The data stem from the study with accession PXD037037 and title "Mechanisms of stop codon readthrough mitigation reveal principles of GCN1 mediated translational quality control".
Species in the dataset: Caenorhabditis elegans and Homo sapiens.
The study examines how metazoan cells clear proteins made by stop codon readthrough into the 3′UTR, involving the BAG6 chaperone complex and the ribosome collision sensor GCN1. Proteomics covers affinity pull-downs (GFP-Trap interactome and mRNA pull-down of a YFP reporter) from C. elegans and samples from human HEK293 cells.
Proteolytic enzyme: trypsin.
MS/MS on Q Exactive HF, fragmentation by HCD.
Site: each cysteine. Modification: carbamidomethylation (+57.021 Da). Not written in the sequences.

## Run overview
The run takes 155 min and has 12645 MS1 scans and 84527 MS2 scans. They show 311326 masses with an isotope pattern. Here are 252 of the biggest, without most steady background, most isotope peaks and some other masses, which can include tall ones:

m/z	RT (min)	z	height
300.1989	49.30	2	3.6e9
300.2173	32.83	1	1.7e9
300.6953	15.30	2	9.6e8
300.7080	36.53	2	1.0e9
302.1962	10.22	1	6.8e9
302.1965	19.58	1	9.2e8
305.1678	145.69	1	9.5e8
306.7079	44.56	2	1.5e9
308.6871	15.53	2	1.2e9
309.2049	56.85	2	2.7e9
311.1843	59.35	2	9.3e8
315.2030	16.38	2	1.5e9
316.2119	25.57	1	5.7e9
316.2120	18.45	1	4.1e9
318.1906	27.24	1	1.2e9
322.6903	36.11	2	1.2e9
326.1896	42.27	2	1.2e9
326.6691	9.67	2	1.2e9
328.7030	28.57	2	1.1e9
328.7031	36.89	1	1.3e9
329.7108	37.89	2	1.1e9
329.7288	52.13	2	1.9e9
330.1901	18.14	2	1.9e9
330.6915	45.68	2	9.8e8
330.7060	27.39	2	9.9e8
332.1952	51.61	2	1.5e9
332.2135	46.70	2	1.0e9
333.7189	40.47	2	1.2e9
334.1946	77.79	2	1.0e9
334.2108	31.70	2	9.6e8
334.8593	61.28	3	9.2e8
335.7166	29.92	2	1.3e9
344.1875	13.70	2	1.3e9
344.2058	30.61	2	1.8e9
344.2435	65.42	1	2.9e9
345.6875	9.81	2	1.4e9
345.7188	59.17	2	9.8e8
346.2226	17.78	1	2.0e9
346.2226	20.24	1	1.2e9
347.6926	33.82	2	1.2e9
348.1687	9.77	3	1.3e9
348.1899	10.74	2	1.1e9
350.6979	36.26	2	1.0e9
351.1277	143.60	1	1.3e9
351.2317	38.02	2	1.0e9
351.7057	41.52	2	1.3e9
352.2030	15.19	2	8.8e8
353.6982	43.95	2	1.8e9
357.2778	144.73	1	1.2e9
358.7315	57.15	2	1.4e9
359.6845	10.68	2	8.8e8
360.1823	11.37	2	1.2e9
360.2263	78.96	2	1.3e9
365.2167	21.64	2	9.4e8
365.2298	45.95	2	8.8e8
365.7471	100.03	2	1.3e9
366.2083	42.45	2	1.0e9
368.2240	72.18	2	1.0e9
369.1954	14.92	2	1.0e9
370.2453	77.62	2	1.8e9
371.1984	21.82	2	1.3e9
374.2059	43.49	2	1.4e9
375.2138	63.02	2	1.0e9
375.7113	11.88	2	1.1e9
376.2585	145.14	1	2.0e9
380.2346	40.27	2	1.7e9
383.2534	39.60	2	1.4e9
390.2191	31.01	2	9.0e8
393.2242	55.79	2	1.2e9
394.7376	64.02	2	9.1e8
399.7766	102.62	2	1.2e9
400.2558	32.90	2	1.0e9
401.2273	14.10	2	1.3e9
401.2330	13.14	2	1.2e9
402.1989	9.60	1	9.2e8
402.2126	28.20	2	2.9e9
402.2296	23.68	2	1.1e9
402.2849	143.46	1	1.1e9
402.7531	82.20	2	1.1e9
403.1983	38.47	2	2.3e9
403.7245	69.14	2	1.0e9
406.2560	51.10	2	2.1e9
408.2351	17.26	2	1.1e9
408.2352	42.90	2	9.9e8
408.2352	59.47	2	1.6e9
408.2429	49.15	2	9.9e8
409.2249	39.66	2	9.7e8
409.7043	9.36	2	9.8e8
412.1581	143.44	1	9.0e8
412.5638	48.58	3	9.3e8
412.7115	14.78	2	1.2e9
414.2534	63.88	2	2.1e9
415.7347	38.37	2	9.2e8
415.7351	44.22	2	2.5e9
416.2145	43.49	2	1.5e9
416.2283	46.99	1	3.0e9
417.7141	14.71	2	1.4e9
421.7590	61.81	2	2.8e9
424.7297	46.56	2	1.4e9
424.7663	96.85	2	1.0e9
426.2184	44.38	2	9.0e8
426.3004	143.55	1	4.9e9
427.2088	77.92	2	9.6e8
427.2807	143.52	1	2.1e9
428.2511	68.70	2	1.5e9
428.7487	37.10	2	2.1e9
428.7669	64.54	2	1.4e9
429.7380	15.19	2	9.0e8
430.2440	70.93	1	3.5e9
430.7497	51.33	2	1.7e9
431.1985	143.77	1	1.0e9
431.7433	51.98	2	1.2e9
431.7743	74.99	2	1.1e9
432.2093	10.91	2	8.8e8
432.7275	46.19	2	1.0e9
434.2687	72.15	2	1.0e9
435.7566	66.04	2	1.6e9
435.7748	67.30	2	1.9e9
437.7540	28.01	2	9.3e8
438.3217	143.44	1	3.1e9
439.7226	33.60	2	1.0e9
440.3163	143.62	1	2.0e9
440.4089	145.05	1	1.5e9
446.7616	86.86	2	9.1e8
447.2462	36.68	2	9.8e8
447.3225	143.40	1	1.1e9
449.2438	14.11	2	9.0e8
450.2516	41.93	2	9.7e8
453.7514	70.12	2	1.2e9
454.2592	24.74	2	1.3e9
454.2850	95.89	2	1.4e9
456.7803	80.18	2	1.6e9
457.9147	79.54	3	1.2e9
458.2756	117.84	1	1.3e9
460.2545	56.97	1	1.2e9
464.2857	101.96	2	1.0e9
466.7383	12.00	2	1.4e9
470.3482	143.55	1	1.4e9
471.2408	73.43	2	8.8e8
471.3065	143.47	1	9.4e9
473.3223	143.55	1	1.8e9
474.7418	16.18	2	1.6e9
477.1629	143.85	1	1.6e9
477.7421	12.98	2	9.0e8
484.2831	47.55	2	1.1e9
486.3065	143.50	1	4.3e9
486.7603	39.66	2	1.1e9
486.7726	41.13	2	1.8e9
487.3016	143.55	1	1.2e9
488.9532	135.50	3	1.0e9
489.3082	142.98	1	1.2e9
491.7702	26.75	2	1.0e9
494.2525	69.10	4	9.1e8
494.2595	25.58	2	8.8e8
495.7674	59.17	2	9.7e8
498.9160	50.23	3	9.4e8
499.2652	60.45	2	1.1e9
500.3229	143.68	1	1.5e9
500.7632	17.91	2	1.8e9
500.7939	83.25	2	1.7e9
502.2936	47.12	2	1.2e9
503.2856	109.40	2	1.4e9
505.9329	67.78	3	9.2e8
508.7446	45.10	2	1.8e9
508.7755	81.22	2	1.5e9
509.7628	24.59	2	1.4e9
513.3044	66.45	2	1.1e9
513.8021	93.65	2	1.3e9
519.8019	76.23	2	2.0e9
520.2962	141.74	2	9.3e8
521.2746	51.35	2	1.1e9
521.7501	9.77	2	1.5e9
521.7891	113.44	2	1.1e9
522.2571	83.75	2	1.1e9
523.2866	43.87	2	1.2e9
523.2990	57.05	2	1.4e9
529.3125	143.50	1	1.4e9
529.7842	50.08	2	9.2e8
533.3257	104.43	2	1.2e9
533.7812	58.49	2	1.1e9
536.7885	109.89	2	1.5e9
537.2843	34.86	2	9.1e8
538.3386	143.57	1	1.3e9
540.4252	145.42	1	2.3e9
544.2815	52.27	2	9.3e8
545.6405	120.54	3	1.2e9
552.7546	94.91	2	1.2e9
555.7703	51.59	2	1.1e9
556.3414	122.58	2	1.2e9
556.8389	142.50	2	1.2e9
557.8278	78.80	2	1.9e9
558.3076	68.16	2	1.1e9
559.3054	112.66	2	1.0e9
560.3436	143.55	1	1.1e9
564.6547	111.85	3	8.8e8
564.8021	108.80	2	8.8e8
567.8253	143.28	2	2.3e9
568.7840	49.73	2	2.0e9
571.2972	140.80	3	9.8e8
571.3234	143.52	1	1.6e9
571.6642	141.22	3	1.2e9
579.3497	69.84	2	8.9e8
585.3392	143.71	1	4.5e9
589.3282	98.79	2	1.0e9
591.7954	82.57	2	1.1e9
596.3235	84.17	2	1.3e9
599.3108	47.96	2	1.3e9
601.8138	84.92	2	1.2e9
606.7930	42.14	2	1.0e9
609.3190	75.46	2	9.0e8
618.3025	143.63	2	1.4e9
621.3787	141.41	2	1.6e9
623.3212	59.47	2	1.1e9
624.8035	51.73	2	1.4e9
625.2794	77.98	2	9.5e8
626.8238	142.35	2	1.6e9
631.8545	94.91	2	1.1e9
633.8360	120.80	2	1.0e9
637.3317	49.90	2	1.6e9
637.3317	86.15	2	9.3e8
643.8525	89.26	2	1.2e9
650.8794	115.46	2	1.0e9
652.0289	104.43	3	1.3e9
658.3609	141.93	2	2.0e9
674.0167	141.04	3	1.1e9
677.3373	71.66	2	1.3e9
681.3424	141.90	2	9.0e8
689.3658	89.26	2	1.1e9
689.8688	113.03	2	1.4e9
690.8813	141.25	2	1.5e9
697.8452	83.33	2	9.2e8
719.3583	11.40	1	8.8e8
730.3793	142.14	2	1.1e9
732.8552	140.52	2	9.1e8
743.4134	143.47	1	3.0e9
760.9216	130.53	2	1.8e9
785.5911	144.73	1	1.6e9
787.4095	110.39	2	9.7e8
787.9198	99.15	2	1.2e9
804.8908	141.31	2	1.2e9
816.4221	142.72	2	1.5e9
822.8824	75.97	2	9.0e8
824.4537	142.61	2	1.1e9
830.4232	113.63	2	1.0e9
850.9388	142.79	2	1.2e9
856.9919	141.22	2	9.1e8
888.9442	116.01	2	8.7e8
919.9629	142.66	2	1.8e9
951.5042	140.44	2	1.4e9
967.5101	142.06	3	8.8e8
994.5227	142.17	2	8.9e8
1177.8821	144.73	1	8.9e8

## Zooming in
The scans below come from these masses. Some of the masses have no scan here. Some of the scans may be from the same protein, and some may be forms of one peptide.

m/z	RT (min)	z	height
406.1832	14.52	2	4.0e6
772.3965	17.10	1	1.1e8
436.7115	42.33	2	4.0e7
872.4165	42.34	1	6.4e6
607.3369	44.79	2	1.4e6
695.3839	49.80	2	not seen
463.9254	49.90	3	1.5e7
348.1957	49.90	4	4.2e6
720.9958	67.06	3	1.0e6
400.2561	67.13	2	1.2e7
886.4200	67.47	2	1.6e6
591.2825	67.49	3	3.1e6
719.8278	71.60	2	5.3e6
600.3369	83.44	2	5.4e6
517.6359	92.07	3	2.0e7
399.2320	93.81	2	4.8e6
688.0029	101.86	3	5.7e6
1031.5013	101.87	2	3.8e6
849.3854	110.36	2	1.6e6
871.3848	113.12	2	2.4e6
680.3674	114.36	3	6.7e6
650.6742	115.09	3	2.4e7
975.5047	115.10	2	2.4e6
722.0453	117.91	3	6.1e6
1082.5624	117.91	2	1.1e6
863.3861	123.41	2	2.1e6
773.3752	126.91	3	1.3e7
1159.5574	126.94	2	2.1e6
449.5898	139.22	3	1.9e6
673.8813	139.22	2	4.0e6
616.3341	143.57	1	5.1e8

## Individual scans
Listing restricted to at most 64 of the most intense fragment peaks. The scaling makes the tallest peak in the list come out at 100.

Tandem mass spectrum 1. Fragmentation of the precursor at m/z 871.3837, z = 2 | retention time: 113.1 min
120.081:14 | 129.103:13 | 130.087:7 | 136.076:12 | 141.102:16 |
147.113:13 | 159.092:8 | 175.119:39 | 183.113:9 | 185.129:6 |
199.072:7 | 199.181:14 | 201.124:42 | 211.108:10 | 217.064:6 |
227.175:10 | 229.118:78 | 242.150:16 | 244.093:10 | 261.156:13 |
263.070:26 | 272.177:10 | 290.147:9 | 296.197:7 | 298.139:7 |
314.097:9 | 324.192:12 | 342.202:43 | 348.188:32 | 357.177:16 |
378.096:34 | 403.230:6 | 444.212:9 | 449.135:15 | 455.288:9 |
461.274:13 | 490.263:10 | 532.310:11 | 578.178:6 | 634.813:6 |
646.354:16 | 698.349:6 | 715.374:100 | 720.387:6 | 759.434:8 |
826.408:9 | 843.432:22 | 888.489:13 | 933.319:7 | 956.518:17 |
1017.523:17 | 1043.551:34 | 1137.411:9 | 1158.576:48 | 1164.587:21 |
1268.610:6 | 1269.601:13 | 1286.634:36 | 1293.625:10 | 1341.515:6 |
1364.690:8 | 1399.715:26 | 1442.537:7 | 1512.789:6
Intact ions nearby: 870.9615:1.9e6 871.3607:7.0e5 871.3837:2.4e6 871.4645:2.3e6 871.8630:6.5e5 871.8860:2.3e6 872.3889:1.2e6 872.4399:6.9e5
Top candidate: M(ox)DDAEFEEINALSGGK
Estimated confidence: 0.99
From: ATP synthase subunit s-like protein (CELE_Y53G8AR.8, Q9N3G1)
Ion assignments:
y1: 147.113
y3: 261.156
y4: 348.188
y5: 461.274
y6: 532.310
y7: 646.354
y8: 759.434
y9: 888.489
y10: 1017.523
y11: 1164.587
y12: 1293.625
b2: 263.070
b3: 378.096
b4: 449.135
b5: 578.178
y1-H2O: 129.103
y1-NH3: 130.087
b2-CH4SO: 199.072
b3-CH4SO: 314.097
int. EIN: 357.177
Imm-F: 120.081
Likely interfering peptide: EVILQDSLQPQSLDR, charge 2, m/z 870.96; its peaks: y1 175.119, b2 229.118, y2 290.147, b3 342.202, y3 403.230, b4 455.288, y4 490.263, y6 715.374, y7 843.432, y8 956.518, y9 1043.551, y10 1158.576, y11 1286.634, y12 1399.715

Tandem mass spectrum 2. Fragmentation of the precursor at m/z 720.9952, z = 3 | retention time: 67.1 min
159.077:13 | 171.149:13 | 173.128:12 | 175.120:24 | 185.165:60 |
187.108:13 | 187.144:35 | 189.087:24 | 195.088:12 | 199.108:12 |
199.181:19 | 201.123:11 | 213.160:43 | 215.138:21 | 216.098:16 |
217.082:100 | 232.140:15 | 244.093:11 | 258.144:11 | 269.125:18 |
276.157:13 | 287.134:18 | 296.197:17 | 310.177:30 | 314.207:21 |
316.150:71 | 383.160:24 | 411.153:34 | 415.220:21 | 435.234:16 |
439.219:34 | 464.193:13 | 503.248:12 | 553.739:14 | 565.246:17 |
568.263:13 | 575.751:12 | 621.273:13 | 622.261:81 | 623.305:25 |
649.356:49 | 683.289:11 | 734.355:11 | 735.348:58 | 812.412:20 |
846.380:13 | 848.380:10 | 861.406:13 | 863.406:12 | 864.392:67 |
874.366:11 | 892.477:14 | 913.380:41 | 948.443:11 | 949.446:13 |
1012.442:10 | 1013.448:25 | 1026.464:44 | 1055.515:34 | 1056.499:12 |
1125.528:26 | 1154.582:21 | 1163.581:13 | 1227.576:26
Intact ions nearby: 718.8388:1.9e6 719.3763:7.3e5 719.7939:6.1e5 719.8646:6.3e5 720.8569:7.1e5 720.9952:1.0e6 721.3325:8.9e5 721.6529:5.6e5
Top candidate: no confident match

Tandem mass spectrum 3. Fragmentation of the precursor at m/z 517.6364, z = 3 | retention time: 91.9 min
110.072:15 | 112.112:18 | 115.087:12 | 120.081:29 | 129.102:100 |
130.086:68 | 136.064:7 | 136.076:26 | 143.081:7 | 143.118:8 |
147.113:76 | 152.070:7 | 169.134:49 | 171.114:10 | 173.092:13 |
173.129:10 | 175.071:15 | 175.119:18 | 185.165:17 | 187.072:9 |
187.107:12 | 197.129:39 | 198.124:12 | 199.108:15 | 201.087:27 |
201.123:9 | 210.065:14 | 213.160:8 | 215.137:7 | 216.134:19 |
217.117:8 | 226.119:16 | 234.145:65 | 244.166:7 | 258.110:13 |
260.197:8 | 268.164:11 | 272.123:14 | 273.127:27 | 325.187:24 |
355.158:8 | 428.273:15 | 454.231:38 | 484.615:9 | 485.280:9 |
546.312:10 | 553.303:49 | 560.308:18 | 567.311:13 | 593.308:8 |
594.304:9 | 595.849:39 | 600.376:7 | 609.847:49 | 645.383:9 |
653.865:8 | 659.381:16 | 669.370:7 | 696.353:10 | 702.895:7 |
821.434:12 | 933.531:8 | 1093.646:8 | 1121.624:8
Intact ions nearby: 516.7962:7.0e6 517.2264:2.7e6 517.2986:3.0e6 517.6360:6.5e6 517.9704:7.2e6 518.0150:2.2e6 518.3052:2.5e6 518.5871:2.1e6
Top candidate: no peptide assigned

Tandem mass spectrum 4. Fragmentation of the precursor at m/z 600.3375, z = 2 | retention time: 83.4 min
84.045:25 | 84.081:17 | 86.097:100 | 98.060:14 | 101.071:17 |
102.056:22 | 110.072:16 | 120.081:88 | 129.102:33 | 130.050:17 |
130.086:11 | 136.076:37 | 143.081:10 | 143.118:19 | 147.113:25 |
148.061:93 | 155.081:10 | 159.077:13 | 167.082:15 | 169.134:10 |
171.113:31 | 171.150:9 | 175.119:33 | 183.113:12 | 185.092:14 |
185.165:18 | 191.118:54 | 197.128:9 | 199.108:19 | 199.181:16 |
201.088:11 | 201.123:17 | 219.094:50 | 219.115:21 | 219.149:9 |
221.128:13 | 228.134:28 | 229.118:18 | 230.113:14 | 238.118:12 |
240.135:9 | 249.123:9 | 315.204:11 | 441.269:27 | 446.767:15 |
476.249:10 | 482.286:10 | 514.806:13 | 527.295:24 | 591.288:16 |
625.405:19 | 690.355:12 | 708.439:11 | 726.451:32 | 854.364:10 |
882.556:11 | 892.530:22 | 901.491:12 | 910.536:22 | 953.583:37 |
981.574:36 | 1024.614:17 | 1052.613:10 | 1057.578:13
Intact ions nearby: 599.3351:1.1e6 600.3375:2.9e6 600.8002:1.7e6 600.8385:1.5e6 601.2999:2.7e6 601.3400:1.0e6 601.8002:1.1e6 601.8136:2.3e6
Top candidate: LIRLETPSAAE
Estimated confidence: 0.99
From: DDRGK domain-containing protein 1 (ufbp-1, P34623)
Ion assignments:
y1: 148.061
b5: 625.405
b6: 726.451
b8: 910.536
b9: 981.574
b10: 1052.613
y1-H2O: 130.050
y2-H2O: 201.088
b6-H2O: 708.439
b8-H2O: 892.530
b8-H2O 2+: 446.767
b9-H2O 2+: 482.286
a2: 199.181
a9: 953.583
a10: 1024.614
int. SAA: 230.113
Imm-E-H2O: 84.045
Imm-L/I: 86.097
Imm-E: 102.056

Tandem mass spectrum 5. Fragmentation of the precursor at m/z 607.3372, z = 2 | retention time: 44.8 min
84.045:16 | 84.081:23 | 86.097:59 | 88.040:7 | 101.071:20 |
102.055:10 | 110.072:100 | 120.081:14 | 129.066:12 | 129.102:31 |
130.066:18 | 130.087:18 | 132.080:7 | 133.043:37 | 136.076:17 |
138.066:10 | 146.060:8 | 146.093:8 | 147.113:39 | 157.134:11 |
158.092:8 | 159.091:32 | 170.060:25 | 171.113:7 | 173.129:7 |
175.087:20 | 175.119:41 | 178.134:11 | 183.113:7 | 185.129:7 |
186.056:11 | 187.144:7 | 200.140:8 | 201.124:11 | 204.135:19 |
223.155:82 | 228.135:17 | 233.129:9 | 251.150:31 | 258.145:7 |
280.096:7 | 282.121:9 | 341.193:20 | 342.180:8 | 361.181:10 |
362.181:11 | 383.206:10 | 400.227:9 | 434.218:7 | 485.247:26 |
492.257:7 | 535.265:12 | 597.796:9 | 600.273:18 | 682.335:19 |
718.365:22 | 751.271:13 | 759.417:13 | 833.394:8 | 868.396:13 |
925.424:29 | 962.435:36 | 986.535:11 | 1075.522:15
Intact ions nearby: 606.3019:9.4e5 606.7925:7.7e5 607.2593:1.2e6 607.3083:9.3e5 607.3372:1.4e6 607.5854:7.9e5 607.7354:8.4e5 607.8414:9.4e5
Top candidate: INNINQQTLR
Estimated confidence: 0.35
From: Specificity protein transcription factor 3 (sptf-3, Q9XW26), if the peptide is right
Ion assignments:
y1: 175.119
y6: 759.417
y8: 986.535
b2: 228.135
b3: 342.180
y1-NH3: 158.092
a2: 200.140
Imm-Q-NH3: 84.045
Imm-L/I: 86.097
Imm-Q: 101.071

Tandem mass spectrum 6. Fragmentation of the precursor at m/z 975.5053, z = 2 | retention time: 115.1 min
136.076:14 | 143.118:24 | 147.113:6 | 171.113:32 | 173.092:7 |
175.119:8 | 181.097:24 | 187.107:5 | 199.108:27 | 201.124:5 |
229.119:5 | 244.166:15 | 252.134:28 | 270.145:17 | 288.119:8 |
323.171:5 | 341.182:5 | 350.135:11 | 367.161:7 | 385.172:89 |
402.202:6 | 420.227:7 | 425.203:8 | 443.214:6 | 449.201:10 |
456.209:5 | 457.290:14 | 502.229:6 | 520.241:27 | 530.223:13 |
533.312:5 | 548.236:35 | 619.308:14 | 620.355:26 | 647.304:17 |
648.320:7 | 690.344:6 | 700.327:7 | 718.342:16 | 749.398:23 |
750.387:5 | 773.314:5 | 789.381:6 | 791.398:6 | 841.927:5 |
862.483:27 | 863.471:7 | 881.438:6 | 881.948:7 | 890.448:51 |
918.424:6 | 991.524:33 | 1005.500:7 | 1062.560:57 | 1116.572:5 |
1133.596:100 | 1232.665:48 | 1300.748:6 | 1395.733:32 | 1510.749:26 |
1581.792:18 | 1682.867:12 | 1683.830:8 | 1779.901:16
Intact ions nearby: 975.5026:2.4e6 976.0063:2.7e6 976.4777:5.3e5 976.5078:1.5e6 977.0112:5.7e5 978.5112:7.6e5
Top candidate: AVPTADYVAAEIEYGRPK
Estimated confidence: 0.99
From: Laminin-like protein epi-1 (epi-1, Q21313)
Ion assignments:
y1: 147.113
y2: 244.166
y4: 457.290
y5: 620.355
y6: 749.398
y7: 862.483
y8: 991.524
y9: 1062.560
y10: 1133.596
y11: 1232.665
y12: 1395.733
y13: 1510.749
y14: 1581.792
y14 2+: 791.398
y15 2+: 841.927
y16: 1779.901
y16 2+: 890.448
b2: 171.113
b7: 718.342
y10-NH3: 1116.572
y16-H2O 2+: 881.438
y16-NH3 2+: 881.948
b7-H2O: 700.327
a2: 143.118
a7: 690.344
int. TA: 173.092
int. PT-H2O: 181.097
int. PT: 199.108
int. PTA-H2O: 252.134
int. PTA: 270.145
int. TAD: 288.119
int. ADY: 350.135
int. PTAD: 385.172
int. AEIE: 443.214
int. ADYV: 449.201
int. PTADY: 548.236
int. PTADYV: 647.304
Imm-Y: 136.076

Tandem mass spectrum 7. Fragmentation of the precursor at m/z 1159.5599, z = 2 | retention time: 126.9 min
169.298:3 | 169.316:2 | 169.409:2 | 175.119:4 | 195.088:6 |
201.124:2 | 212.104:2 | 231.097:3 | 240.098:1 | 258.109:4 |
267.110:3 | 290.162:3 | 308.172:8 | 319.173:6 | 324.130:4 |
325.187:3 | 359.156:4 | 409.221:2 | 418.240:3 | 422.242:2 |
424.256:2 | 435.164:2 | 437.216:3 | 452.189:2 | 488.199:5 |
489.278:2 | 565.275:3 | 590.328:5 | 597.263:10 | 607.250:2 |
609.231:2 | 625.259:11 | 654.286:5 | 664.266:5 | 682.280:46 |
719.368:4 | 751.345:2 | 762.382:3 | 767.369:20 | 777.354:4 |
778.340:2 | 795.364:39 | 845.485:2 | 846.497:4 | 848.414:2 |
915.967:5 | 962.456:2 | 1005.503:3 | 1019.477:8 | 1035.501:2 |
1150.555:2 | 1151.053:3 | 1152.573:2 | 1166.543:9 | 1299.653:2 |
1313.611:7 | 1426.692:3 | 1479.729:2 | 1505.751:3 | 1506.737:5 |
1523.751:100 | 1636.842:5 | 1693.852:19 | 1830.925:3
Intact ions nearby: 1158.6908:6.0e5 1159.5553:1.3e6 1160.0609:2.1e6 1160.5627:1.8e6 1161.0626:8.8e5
Top candidate: TEQEHGIPLFFGNEETAVGSR
Estimated confidence: 0.99
From: Laminin-like protein epi-1 (epi-1, Q21313)
Ion assignments:
y1: 175.119
y3: 319.173
y4: 418.240
y5: 489.278
y6: 590.328
y7: 719.368
y8: 848.414
y9: 962.456
y10: 1019.477
y11: 1166.543
y12: 1313.611
y13: 1426.692
y14: 1523.751
y14 2+: 762.382
y15: 1636.842
y16: 1693.852
y17: 1830.925
y17 2+: 915.967
b2: 231.097
b3: 359.156
b4: 488.199
b5: 625.259
b6: 682.280
b7: 795.364
b9: 1005.503
b10: 1152.573
b11: 1299.653
y14-H2O: 1505.751
y14-NH3: 1506.737
y19-H2O 2+: 1035.501
b5-H2O: 607.250
b6-H2O: 664.266
b7-H2O: 777.354
b7-NH3: 778.340
a5: 597.263
a6: 654.286
a7: 767.369
p-H2O 2+: 1150.555
p-NH3 2+: 1151.053
int. HG: 195.088
int. EQ-H2O: 240.098
int. EQ: 258.109
int. EH: 267.110
int. HGI: 308.172
int. EHG: 324.130
int. EHGI: 437.216
int. QEHG: 452.189

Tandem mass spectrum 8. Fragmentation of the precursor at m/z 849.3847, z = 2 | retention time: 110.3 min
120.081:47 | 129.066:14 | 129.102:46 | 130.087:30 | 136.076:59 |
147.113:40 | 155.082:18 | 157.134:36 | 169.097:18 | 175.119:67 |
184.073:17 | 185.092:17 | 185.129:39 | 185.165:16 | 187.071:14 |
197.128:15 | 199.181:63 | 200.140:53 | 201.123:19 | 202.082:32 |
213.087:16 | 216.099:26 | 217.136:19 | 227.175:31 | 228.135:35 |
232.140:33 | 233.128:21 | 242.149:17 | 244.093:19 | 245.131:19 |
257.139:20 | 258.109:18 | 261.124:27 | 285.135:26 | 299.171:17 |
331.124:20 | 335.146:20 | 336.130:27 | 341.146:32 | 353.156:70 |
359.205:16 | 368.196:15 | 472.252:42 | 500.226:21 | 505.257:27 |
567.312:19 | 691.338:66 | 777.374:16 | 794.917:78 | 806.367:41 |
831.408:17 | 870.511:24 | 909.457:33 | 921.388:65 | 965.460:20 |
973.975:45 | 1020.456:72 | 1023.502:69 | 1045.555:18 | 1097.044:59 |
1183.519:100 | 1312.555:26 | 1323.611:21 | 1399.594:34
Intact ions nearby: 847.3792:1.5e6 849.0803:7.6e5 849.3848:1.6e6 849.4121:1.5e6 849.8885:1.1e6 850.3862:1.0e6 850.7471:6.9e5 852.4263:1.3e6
Top candidate: LANSEYVDDWCIGR
Estimated confidence: 0.99
From: ATP synthase subunit s-like protein (CELE_Y53G8AR.8, Q9N3G1)
Ion assignments:
y1: 175.119
y2: 232.140
y4: 505.257
y5: 691.338
y6: 806.367
y7: 921.388
y8: 1020.456
y9: 1183.519
y10: 1312.555
y11: 1399.594
b2: 185.129
b3: 299.171
b7: 777.374
b4-H2O: 368.196
a2: 157.134
int. NSE: 331.124
Imm-Y: 136.076

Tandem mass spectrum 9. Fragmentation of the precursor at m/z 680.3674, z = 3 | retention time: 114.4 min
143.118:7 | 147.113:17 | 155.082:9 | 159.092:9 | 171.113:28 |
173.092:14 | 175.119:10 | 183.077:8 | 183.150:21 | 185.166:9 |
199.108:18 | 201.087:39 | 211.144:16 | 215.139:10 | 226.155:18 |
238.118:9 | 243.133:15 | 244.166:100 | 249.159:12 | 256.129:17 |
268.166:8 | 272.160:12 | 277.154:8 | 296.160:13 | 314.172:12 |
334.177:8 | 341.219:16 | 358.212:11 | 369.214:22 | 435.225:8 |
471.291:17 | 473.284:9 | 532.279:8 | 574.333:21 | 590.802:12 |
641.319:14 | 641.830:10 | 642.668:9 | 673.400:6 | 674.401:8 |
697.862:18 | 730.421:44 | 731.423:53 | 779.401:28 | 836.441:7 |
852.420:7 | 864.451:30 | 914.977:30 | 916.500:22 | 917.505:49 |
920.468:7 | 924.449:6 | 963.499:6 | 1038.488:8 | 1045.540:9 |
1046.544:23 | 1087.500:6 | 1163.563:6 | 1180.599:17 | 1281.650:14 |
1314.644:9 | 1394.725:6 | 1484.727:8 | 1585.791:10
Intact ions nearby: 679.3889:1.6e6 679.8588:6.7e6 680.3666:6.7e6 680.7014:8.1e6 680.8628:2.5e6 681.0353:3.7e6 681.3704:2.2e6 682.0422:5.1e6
Top candidate: LPTGLYITPERPDDLNPK
Estimated confidence: 0.99
From: ATP synthase subunit s-like protein (CELE_Y53G8AR.8, Q9N3G1)
Ion assignments:
y1: 147.113
y2: 244.166
y3: 358.212
y4: 471.291
y10: 1180.599
y10 2+: 590.802
y11: 1281.650
y11 2+: 641.319
y12: 1394.725
y12 2+: 697.862
y13 2+: 779.401
y15 2+: 864.451
y16 2+: 914.977
y17 2+: 963.499
y17 3+: 642.668
b2: 211.144
b4: 369.214
y2-H2O: 226.155
y10-NH3: 1163.563
a2: 183.150
a4: 341.219
int. PTG-H2O: 238.118
int. PTG: 256.129
int. TGL: 272.160
int. GLY: 334.177
int. TGLY: 435.225
int. PTGLY: 532.279

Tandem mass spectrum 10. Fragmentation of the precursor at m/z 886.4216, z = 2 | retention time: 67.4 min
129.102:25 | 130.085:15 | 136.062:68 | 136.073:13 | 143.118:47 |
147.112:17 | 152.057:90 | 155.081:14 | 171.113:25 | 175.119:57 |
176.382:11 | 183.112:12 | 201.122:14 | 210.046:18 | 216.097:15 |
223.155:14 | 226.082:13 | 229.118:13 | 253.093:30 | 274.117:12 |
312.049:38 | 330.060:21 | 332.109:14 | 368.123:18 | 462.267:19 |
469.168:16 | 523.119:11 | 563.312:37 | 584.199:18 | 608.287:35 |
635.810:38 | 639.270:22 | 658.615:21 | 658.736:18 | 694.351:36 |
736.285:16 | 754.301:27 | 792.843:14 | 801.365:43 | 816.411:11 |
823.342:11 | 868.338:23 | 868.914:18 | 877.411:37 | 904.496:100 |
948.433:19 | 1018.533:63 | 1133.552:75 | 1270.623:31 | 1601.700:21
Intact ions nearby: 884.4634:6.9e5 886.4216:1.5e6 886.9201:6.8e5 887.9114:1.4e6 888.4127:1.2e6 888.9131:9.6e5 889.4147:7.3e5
Top candidate: AVTDDHDNPIMTSTVR
Estimated confidence: 0.99
From: ATP synthase subunit s-like protein (CELE_Y53G8AR.8, Q9N3G1)
Ion assignments:
y1: 175.119
y4: 462.267
y5: 563.312
y6: 694.351
y8: 904.496
y9: 1018.533
y10: 1133.552
y11: 1270.623
y11 2+: 635.810
y14: 1601.700
y14 2+: 801.365
b2: 171.113
b6: 639.270
b7: 754.301
b8: 868.338
y14-NH3 2+: 792.843
b7-H2O: 736.285
a2: 143.118
p-H2O 2+: 877.411
int. VT-H2O: 183.112
int. VT: 201.122
int. DH: 253.093
int. TDD: 332.109
int. TDDH: 469.168

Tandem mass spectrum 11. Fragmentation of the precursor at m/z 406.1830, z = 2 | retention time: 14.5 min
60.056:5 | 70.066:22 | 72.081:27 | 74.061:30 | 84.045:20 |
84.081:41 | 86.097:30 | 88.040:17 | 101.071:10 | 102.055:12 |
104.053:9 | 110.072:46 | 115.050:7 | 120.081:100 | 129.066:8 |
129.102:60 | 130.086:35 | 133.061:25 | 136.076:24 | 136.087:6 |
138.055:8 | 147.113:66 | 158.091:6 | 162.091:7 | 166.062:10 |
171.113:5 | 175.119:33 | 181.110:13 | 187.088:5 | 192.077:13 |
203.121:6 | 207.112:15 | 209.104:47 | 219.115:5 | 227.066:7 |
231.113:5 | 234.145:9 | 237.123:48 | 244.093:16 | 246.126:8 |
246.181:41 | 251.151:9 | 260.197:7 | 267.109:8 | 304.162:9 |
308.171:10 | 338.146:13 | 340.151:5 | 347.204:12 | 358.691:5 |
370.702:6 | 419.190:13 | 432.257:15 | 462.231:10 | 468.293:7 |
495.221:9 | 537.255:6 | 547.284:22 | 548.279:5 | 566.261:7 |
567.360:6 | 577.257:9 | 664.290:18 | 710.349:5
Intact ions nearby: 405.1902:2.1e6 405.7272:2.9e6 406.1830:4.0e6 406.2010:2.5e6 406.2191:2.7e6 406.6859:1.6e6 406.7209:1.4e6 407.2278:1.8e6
Top candidate: FSDDTAR
Estimated confidence: 0.90
From: Chromobox protein homolog hpl-2 (hpl-2, G5EDE2)
Ion assignments:
y1: 175.119
y3: 347.204
y4: 462.231
y5: 577.257
y6: 664.290
y1-NH3: 158.091
a2: 207.112
Imm-T: 74.061
Imm-D: 88.040
Imm-F: 120.081

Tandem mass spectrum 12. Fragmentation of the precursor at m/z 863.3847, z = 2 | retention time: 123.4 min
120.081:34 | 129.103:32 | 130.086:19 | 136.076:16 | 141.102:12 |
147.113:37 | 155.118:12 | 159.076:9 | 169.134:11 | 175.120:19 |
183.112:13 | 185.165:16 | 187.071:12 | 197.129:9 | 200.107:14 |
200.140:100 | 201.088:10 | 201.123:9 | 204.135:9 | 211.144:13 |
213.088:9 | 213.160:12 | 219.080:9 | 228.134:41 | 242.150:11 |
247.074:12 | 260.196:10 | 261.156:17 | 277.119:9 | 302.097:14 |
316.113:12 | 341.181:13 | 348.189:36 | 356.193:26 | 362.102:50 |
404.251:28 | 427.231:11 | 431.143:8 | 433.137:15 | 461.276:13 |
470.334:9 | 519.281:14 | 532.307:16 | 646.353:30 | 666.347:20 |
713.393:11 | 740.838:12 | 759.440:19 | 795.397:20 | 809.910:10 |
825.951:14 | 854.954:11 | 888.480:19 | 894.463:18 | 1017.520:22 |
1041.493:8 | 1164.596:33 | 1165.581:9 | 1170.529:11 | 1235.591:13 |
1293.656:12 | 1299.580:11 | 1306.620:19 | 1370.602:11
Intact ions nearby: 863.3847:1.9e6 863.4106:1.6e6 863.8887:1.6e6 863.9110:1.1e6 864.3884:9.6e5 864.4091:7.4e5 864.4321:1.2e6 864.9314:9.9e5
Against scan 1, the neutral mass is about 16.00 Da lighter. The peaks in common include scan 1's y4, y5, y6, y7, y8, y9, y10 and y11. Moved by the same mass: that scan's b2 to 247.074, b3 to 362.102, b4 to 433.137.
Top candidate: MDDAEFEEINALSGGK
Estimated confidence: 0.99
From: ATP synthase subunit s-like protein (CELE_Y53G8AR.8, Q9N3G1)
Ion assignments:
y1: 147.113
y2: 204.135
y3: 261.156
y4: 348.189
y5: 461.276
y6: 532.307
y7: 646.353
y8: 759.440
y9: 888.480
y10: 1017.520
y11: 1164.596
y12: 1293.656
b2: 247.074
b3: 362.102
b4: 433.137
y1-H2O: 129.103
y1-NH3: 130.086
a2: 219.080
int. DDA: 302.097
int. DAE: 316.113
int. DDAE: 431.143
Imm-F: 120.081
Likely interfering peptide: NIQAEEM(ox)VEFDSGIK, charge 2, m/z 863.41; its peaks: b2 228.134, y2 260.196, b3 356.193, y4 404.251, b4 427.231, y5 519.281, y6 666.347, y8 894.463, y9 1041.493, y10 1170.529, y11 1299.580

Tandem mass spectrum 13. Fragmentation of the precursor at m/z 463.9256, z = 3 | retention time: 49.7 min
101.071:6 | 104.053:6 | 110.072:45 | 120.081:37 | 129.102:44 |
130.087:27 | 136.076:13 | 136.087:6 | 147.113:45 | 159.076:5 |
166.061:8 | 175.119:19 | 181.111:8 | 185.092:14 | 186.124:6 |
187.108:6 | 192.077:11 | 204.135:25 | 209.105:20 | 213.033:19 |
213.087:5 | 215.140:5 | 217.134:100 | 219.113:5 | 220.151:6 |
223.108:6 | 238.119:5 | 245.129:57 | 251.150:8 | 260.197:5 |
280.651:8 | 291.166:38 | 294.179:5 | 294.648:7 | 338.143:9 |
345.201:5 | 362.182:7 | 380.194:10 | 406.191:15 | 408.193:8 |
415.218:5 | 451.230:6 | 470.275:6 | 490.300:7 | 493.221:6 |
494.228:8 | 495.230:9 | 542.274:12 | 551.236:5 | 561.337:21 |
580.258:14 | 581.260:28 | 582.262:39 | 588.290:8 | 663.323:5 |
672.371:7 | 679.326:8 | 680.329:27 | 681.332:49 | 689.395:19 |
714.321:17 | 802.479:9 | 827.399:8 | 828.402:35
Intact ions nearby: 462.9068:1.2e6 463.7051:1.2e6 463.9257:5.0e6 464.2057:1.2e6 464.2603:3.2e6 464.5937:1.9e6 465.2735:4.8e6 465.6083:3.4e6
Top candidate: AHELHLQATTLR
Estimated confidence: 0.99
From: Laminin-like protein epi-1 (epi-1, Q21313)
Ion assignments:
y1: 175.119
y4: 490.300
y5: 561.337
y6: 689.395
y6 2+: 345.201
y7: 802.479
y8 2+: 470.275
b2: 209.105
b3: 338.143
b4: 451.230
b5: 588.290
b5 2+: 294.648
b7 2+: 415.218
y3-H2O 2+: 186.124
y6-NH3: 672.371
a2: 181.111
Imm-Q: 101.071
Imm-H: 110.072

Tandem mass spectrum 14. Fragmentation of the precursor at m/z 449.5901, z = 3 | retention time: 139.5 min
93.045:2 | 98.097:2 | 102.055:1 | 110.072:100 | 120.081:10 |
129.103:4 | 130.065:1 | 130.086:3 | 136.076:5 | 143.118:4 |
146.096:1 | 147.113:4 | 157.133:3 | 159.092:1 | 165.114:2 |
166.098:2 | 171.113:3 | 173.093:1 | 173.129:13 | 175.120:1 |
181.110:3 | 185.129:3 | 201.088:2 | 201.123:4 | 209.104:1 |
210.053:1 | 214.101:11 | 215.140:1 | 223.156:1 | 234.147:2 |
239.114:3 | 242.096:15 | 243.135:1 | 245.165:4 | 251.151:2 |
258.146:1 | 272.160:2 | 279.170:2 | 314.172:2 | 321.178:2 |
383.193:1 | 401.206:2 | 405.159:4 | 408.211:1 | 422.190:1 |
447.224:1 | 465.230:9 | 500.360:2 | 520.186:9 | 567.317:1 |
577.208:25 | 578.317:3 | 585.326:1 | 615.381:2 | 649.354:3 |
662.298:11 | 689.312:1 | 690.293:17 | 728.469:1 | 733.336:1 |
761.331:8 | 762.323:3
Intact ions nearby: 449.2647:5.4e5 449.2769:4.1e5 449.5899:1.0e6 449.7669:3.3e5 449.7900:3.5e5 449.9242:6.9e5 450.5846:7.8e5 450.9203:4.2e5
Top candidate: SLAEIALAIGSSSK
Estimated confidence: 0.99
From: Laminin-like protein epi-1 (epi-1, Q21313)
Ion assignments:
y1: 147.113
y2: 234.147
y3: 321.178
y4: 408.211
y5: 465.230
y6: 578.317
y7: 649.354
b2: 201.123
b3: 272.160
b4: 401.206
b6: 585.326
y1-H2O: 129.103
y1-NH3: 130.086
y5-H2O: 447.224
b4-H2O: 383.193
b6-H2O: 567.317
a2: 173.129
Imm-E: 102.055

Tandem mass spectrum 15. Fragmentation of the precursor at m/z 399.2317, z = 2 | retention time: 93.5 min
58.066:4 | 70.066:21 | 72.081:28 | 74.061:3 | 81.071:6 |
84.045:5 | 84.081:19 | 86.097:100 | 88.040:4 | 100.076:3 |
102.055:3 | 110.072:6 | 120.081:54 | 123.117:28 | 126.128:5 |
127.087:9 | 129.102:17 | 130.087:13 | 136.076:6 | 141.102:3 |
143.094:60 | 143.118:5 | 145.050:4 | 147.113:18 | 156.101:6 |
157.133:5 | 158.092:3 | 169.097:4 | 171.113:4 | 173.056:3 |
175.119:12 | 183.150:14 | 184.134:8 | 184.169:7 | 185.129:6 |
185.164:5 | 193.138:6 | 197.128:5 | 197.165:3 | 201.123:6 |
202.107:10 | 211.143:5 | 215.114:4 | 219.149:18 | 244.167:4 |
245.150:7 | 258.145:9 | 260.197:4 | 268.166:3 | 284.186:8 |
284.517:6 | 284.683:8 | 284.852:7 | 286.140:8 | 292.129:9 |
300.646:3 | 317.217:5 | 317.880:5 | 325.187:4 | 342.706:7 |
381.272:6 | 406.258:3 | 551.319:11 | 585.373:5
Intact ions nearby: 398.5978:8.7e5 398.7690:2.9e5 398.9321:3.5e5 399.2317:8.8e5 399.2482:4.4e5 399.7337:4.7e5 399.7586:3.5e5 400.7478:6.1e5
Top candidate: FVSFGLK
Estimated confidence: 0.95
From: Laminin-like protein epi-1 (epi-1, Q21313)
Ion assignments:
y1: 147.113
y2: 260.197
y3: 317.217
y5: 551.319
y1-H2O: 129.102
y1-NH3: 130.087
a2: 219.149
int. SFG: 292.129
Imm-V: 72.081
Imm-K-NH3: 84.081
Imm-L/I: 86.097
Imm-F: 120.081

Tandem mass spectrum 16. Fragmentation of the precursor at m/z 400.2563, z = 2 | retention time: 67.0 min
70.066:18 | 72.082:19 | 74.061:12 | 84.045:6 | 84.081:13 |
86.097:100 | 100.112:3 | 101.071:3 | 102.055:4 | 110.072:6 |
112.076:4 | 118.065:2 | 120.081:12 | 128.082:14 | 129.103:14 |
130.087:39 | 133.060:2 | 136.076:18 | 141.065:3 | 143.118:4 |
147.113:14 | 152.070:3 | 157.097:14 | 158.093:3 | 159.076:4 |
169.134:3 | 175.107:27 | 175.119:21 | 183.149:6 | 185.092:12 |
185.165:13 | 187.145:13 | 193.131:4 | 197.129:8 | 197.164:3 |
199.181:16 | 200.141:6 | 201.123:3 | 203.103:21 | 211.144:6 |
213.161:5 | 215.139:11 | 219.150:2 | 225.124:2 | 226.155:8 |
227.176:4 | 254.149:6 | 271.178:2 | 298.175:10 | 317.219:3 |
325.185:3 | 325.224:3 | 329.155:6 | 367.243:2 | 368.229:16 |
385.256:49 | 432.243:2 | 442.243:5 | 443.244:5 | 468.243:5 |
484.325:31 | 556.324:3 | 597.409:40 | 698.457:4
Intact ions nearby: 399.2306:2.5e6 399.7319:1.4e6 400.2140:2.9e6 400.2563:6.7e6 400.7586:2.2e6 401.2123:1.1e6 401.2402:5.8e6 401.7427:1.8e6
Top candidate: TTIVPLR
Estimated confidence: 0.99
From: Laminin-like protein epi-1 (epi-1, Q21313)
Ion assignments:
y1: 175.119
y3: 385.256
y4: 484.325
y5: 597.409
y6: 698.457
b2: 203.103
y1-NH3: 158.093
y2-NH3: 271.178
y3-H2O: 367.243
y3-NH3: 368.229
b2-H2O: 185.092
b3-H2O: 298.175
a1: 74.061
a2: 175.107
int. VP-CO: 169.134
int. PL-CO: 183.149
int. IV-CO: 185.165
int. TI-CO: 187.145
int. VP: 197.129
int. PL: 211.144
int. IV: 213.161
int. TI: 215.139
Imm-P: 70.066
Imm-V: 72.082
Imm-L/I: 86.097

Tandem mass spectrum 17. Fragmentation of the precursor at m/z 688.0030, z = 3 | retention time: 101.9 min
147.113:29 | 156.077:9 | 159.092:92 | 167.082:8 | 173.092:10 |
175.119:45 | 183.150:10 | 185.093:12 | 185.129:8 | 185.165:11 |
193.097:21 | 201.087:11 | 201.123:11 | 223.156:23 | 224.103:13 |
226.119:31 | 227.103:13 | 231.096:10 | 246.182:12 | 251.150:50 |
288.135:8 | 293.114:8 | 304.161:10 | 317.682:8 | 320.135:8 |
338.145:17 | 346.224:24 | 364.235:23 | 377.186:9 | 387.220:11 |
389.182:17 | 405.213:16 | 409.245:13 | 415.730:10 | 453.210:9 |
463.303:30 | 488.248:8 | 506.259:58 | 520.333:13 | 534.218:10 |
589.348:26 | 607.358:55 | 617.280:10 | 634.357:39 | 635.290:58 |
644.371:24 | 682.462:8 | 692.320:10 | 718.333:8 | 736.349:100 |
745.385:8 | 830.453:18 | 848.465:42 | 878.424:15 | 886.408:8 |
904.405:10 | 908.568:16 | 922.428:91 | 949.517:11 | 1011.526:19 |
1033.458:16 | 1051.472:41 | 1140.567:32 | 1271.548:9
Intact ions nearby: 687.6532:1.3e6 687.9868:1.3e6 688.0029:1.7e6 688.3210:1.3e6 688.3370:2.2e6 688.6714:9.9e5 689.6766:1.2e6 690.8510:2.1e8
Top candidate: HLLVGSPSGYEWTETTER
Estimated confidence: 0.99
From: ATP synthase subunit s-like protein (CELE_Y53G8AR.8, Q9N3G1)
Ion assignments:
y1: 175.119
y2: 304.161
y3: 405.213
y4: 506.259
y6: 736.349
y7: 922.428
y8: 1051.472
y10: 1271.548
b2: 251.150
b3: 364.235
b4: 463.303
b6: 607.358
b9: 848.465
b10: 1011.526
b11: 1140.567
y4-H2O: 488.248
y6-H2O: 718.333
y8-H2O: 1033.458
b3-H2O: 346.224
b6-H2O: 589.348
b8-H2O 2+: 387.220
b9-H2O: 830.453
b9-H2O 2+: 415.730
a2: 223.156
int. SP-H2O: 167.082
int. SP: 185.093
int. TE: 231.096
int. WT: 288.135
int. YE: 293.114
int. PSGYE: 534.218
Imm-W: 159.092

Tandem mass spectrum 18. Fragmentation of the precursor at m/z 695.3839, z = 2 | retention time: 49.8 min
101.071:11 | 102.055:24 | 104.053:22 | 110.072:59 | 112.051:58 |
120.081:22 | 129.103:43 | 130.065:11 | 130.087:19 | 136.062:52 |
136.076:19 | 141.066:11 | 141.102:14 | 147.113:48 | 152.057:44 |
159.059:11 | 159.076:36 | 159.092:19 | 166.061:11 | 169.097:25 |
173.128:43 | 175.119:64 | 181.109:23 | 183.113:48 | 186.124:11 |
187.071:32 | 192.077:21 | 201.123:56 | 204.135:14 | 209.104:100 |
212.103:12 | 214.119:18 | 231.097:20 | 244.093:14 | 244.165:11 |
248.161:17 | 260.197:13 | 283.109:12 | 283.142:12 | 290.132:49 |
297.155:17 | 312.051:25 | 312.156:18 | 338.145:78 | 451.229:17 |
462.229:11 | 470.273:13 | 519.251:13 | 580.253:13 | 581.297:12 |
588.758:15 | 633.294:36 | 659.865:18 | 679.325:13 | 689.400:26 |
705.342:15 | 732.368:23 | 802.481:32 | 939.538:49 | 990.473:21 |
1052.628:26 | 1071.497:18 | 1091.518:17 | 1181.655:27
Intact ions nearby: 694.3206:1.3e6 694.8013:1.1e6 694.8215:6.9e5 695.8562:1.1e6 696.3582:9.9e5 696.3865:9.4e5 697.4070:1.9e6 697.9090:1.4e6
Same neutral mass as scan 13, at another charge and at about the same time. The peaks in common include that scan's b2, b3, b4, y1, y6, y7 and y8 2+.
Top candidate: AHELHLQATTLR
Estimated confidence: 0.99
From: Laminin-like protein epi-1 (epi-1, Q21313)
Ion assignments:
y1: 175.119
y6: 689.400
y7: 802.481
y8: 939.538
y8 2+: 470.273
y9: 1052.628
y10: 1181.655
y11 2+: 659.865
b2: 209.104
b3: 338.145
b4: 451.229
a2: 181.109
Imm-Q: 101.071
Imm-E: 102.055
Imm-H: 110.072

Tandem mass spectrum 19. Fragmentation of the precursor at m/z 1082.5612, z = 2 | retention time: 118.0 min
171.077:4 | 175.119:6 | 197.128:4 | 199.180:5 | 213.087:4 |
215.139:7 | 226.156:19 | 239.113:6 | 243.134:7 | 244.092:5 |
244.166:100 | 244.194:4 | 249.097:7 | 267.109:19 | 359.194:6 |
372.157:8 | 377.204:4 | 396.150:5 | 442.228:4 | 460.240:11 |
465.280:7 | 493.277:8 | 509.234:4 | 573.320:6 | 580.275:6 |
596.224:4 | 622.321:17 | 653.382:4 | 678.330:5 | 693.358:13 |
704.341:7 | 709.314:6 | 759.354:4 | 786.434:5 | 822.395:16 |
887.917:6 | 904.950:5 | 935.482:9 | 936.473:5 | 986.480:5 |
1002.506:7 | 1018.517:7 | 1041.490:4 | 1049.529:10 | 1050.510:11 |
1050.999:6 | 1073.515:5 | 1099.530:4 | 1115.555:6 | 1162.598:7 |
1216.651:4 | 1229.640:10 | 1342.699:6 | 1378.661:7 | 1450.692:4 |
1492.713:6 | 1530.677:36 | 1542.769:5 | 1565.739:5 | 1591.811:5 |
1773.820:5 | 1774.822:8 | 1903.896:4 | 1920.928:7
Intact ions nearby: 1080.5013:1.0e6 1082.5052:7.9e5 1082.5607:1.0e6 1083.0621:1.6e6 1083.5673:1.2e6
Top candidate: ILEHEAELNLTDNVITDPK
Estimated confidence: 0.99
From: ATP synthase subunit s-like protein (CELE_Y53G8AR.8, Q9N3G1)
Ion assignments:
y2: 244.166
y3: 359.194
y4: 460.240
y5: 573.320
y7: 786.434
y9: 1002.506
y11: 1229.640
y12: 1342.699
y16 2+: 904.950
b4: 493.277
b5: 622.321
b6: 693.358
b7: 822.395
b8: 935.482
b9: 1049.529
b10: 1162.598
b12: 1378.661
b13: 1492.713
b14: 1591.811
b17: 1920.928
y2-H2O: 226.156
y4-H2O: 442.228
b17-NH3: 1903.896
a2: 199.180
a4: 465.280
int. LT-H2O: 197.128
int. DP: 213.087
int. LT: 215.139
int. EH-CO: 239.113
int. LE: 243.134
int. EH-H2O: 249.097
int. EH: 267.109
int. EHE: 396.150
int. LEHE: 509.234

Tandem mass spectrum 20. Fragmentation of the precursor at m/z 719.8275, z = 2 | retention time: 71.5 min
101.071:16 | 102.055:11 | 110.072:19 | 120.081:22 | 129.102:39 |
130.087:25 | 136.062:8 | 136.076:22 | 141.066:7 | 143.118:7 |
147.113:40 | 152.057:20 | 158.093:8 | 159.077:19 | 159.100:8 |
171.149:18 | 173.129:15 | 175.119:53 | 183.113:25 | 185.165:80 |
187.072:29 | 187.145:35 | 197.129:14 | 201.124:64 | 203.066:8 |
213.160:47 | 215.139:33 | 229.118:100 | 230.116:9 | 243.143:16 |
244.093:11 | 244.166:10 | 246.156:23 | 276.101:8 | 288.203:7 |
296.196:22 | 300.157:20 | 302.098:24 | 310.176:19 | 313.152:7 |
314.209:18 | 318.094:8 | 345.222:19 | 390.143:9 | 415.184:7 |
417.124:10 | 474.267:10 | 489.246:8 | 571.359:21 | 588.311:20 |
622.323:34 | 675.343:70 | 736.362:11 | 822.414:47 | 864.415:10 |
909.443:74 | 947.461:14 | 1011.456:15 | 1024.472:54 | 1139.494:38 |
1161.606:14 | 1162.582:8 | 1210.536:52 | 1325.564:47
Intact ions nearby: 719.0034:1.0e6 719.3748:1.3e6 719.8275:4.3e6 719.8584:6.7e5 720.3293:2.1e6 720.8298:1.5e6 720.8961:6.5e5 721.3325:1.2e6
Top candidate: IDADDSFSNEVAR
Estimated confidence: 0.99
From: Laminin-like protein epi-1 (epi-1, Q21313)
Ion assignments:
y1: 175.119
y2: 246.156
y3: 345.222
y4: 474.267
y5: 588.311
y6: 675.343
y7: 822.414
y8: 909.443
y9: 1024.472
y10: 1139.494
y11: 1210.536
y12: 1325.564
b2: 229.118
b3: 300.157
b4: 415.184
y1-NH3: 158.093
a2: 201.124
int. DA-CO: 159.077
int. DA: 187.072
int. DS: 203.066
int. NE: 244.093
int. DAD: 302.098
int. DDS: 318.094
int. DADD: 417.124
Imm-E: 102.055
Imm-F: 120.081

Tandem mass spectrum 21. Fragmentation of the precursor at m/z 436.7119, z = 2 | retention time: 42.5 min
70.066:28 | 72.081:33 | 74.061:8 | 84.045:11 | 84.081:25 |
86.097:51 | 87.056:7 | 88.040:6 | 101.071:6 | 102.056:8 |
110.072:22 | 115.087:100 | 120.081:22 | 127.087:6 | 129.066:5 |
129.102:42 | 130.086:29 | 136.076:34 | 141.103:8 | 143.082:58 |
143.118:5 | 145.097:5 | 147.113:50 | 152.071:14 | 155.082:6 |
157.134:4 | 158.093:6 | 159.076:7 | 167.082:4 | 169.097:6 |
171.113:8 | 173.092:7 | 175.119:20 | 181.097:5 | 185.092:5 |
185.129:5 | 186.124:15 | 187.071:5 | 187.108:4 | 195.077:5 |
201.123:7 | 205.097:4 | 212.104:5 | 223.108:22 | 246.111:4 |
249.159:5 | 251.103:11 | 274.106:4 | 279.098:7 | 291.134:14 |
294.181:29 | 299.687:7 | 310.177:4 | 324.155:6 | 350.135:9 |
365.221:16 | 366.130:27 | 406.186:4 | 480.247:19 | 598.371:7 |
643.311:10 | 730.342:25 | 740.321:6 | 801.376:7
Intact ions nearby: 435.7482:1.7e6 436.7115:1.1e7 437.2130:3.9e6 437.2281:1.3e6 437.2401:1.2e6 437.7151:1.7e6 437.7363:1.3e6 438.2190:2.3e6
Top candidate: AASYDAFK
Estimated confidence: 0.99
From: Eukaryotic translation initiation factor 2 subunit 1 (eif-2alpha, Q9BKU3)
Ion assignments:
y1: 147.113
y2: 294.181
y3: 365.221
y4: 480.247
y5: 643.311
y6: 730.342
y7: 801.376
b2: 143.082
y1-H2O: 129.102
y1-NH3: 130.086
b3-H2O: 212.104
a2: 115.087
int. AS: 159.076
int. DA: 187.071
int. SY-CO: 223.108
int. SY: 251.103
int. YD: 279.098
int. YDA: 350.135
int. SYD: 366.130
Imm-K-NH3: 84.081
Imm-D: 88.040
Imm-F: 120.081
Imm-Y: 136.076

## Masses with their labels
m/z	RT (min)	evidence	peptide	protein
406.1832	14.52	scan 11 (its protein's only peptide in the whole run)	FSDDTAR	hpl-2 (rests on one peptide)
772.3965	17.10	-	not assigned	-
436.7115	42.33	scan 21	AASYDAFK	eif-2alpha
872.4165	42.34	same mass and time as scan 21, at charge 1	AASYDAFK	eif-2alpha
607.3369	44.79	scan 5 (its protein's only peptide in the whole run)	INNINQQTLR (only a guess)	sptf-3, if the peptide is right (rests on one peptide)
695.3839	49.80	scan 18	AHELHLQATTLR	epi-1
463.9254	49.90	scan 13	AHELHLQATTLR	epi-1
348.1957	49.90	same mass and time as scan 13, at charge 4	AHELHLQATTLR	epi-1
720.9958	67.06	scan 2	not assigned	-
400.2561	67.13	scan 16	TTIVPLR	epi-1
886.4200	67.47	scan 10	AVTDDHDNPIMTSTVR	ATP synthase subunit s-like protein (Q9N3G1)
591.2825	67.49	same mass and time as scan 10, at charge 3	AVTDDHDNPIMTSTVR	ATP synthase subunit s-like protein (Q9N3G1)
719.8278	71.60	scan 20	IDADDSFSNEVAR	epi-1
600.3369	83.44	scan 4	LIRLETPSAAE	ufbp-1
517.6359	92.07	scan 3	not assigned	-
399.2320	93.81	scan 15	FVSFGLK	epi-1
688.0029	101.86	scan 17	HLLVGSPSGYEWTETTER	ATP synthase subunit s-like protein (Q9N3G1)
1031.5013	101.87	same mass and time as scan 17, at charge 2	HLLVGSPSGYEWTETTER	ATP synthase subunit s-like protein (Q9N3G1)
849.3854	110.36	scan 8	LANSEYVDDWCIGR	ATP synthase subunit s-like protein (Q9N3G1)
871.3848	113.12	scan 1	M(ox)DDAEFEEINALSGGK	ATP synthase subunit s-like protein (Q9N3G1)
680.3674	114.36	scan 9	LPTGLYITPERPDDLNPK	ATP synthase subunit s-like protein (Q9N3G1)
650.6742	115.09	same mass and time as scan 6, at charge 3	AVPTADYVAAEIEYGRPK	epi-1
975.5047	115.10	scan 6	AVPTADYVAAEIEYGRPK	epi-1
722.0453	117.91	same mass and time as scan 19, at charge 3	ILEHEAELNLTDNVITDPK	ATP synthase subunit s-like protein (Q9N3G1)
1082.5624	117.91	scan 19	ILEHEAELNLTDNVITDPK	ATP synthase subunit s-like protein (Q9N3G1)
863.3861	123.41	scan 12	MDDAEFEEINALSGGK	ATP synthase subunit s-like protein (Q9N3G1)
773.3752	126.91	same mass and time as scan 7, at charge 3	TEQEHGIPLFFGNEETAVGSR	epi-1
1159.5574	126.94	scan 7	TEQEHGIPLFFGNEETAVGSR	epi-1
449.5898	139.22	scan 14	SLAEIALAIGSSSK	epi-1
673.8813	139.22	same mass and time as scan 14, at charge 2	SLAEIALAIGSSSK	epi-1
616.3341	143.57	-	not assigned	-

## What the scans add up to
- Scans 1, 8, 9, 10, 12, 17 and 19: 6 peptides of ATP synthase subunit s-like protein (CELE_Y53G8AR.8, Q9N3G1). These scans cover residues 53-70, 206-219, 335-350, 356-371 and 374-410 of its 455 residues.
- Scans 6, 7, 13, 14, 15, 16, 18 and 20: 7 peptides of Laminin-like protein epi-1 (epi-1, Q21313). These scans cover residues 2256-2269, 2454-2465, 2725-2763, 3032-3038, 3168-3180 and 3636-3642 of its 3672 residues.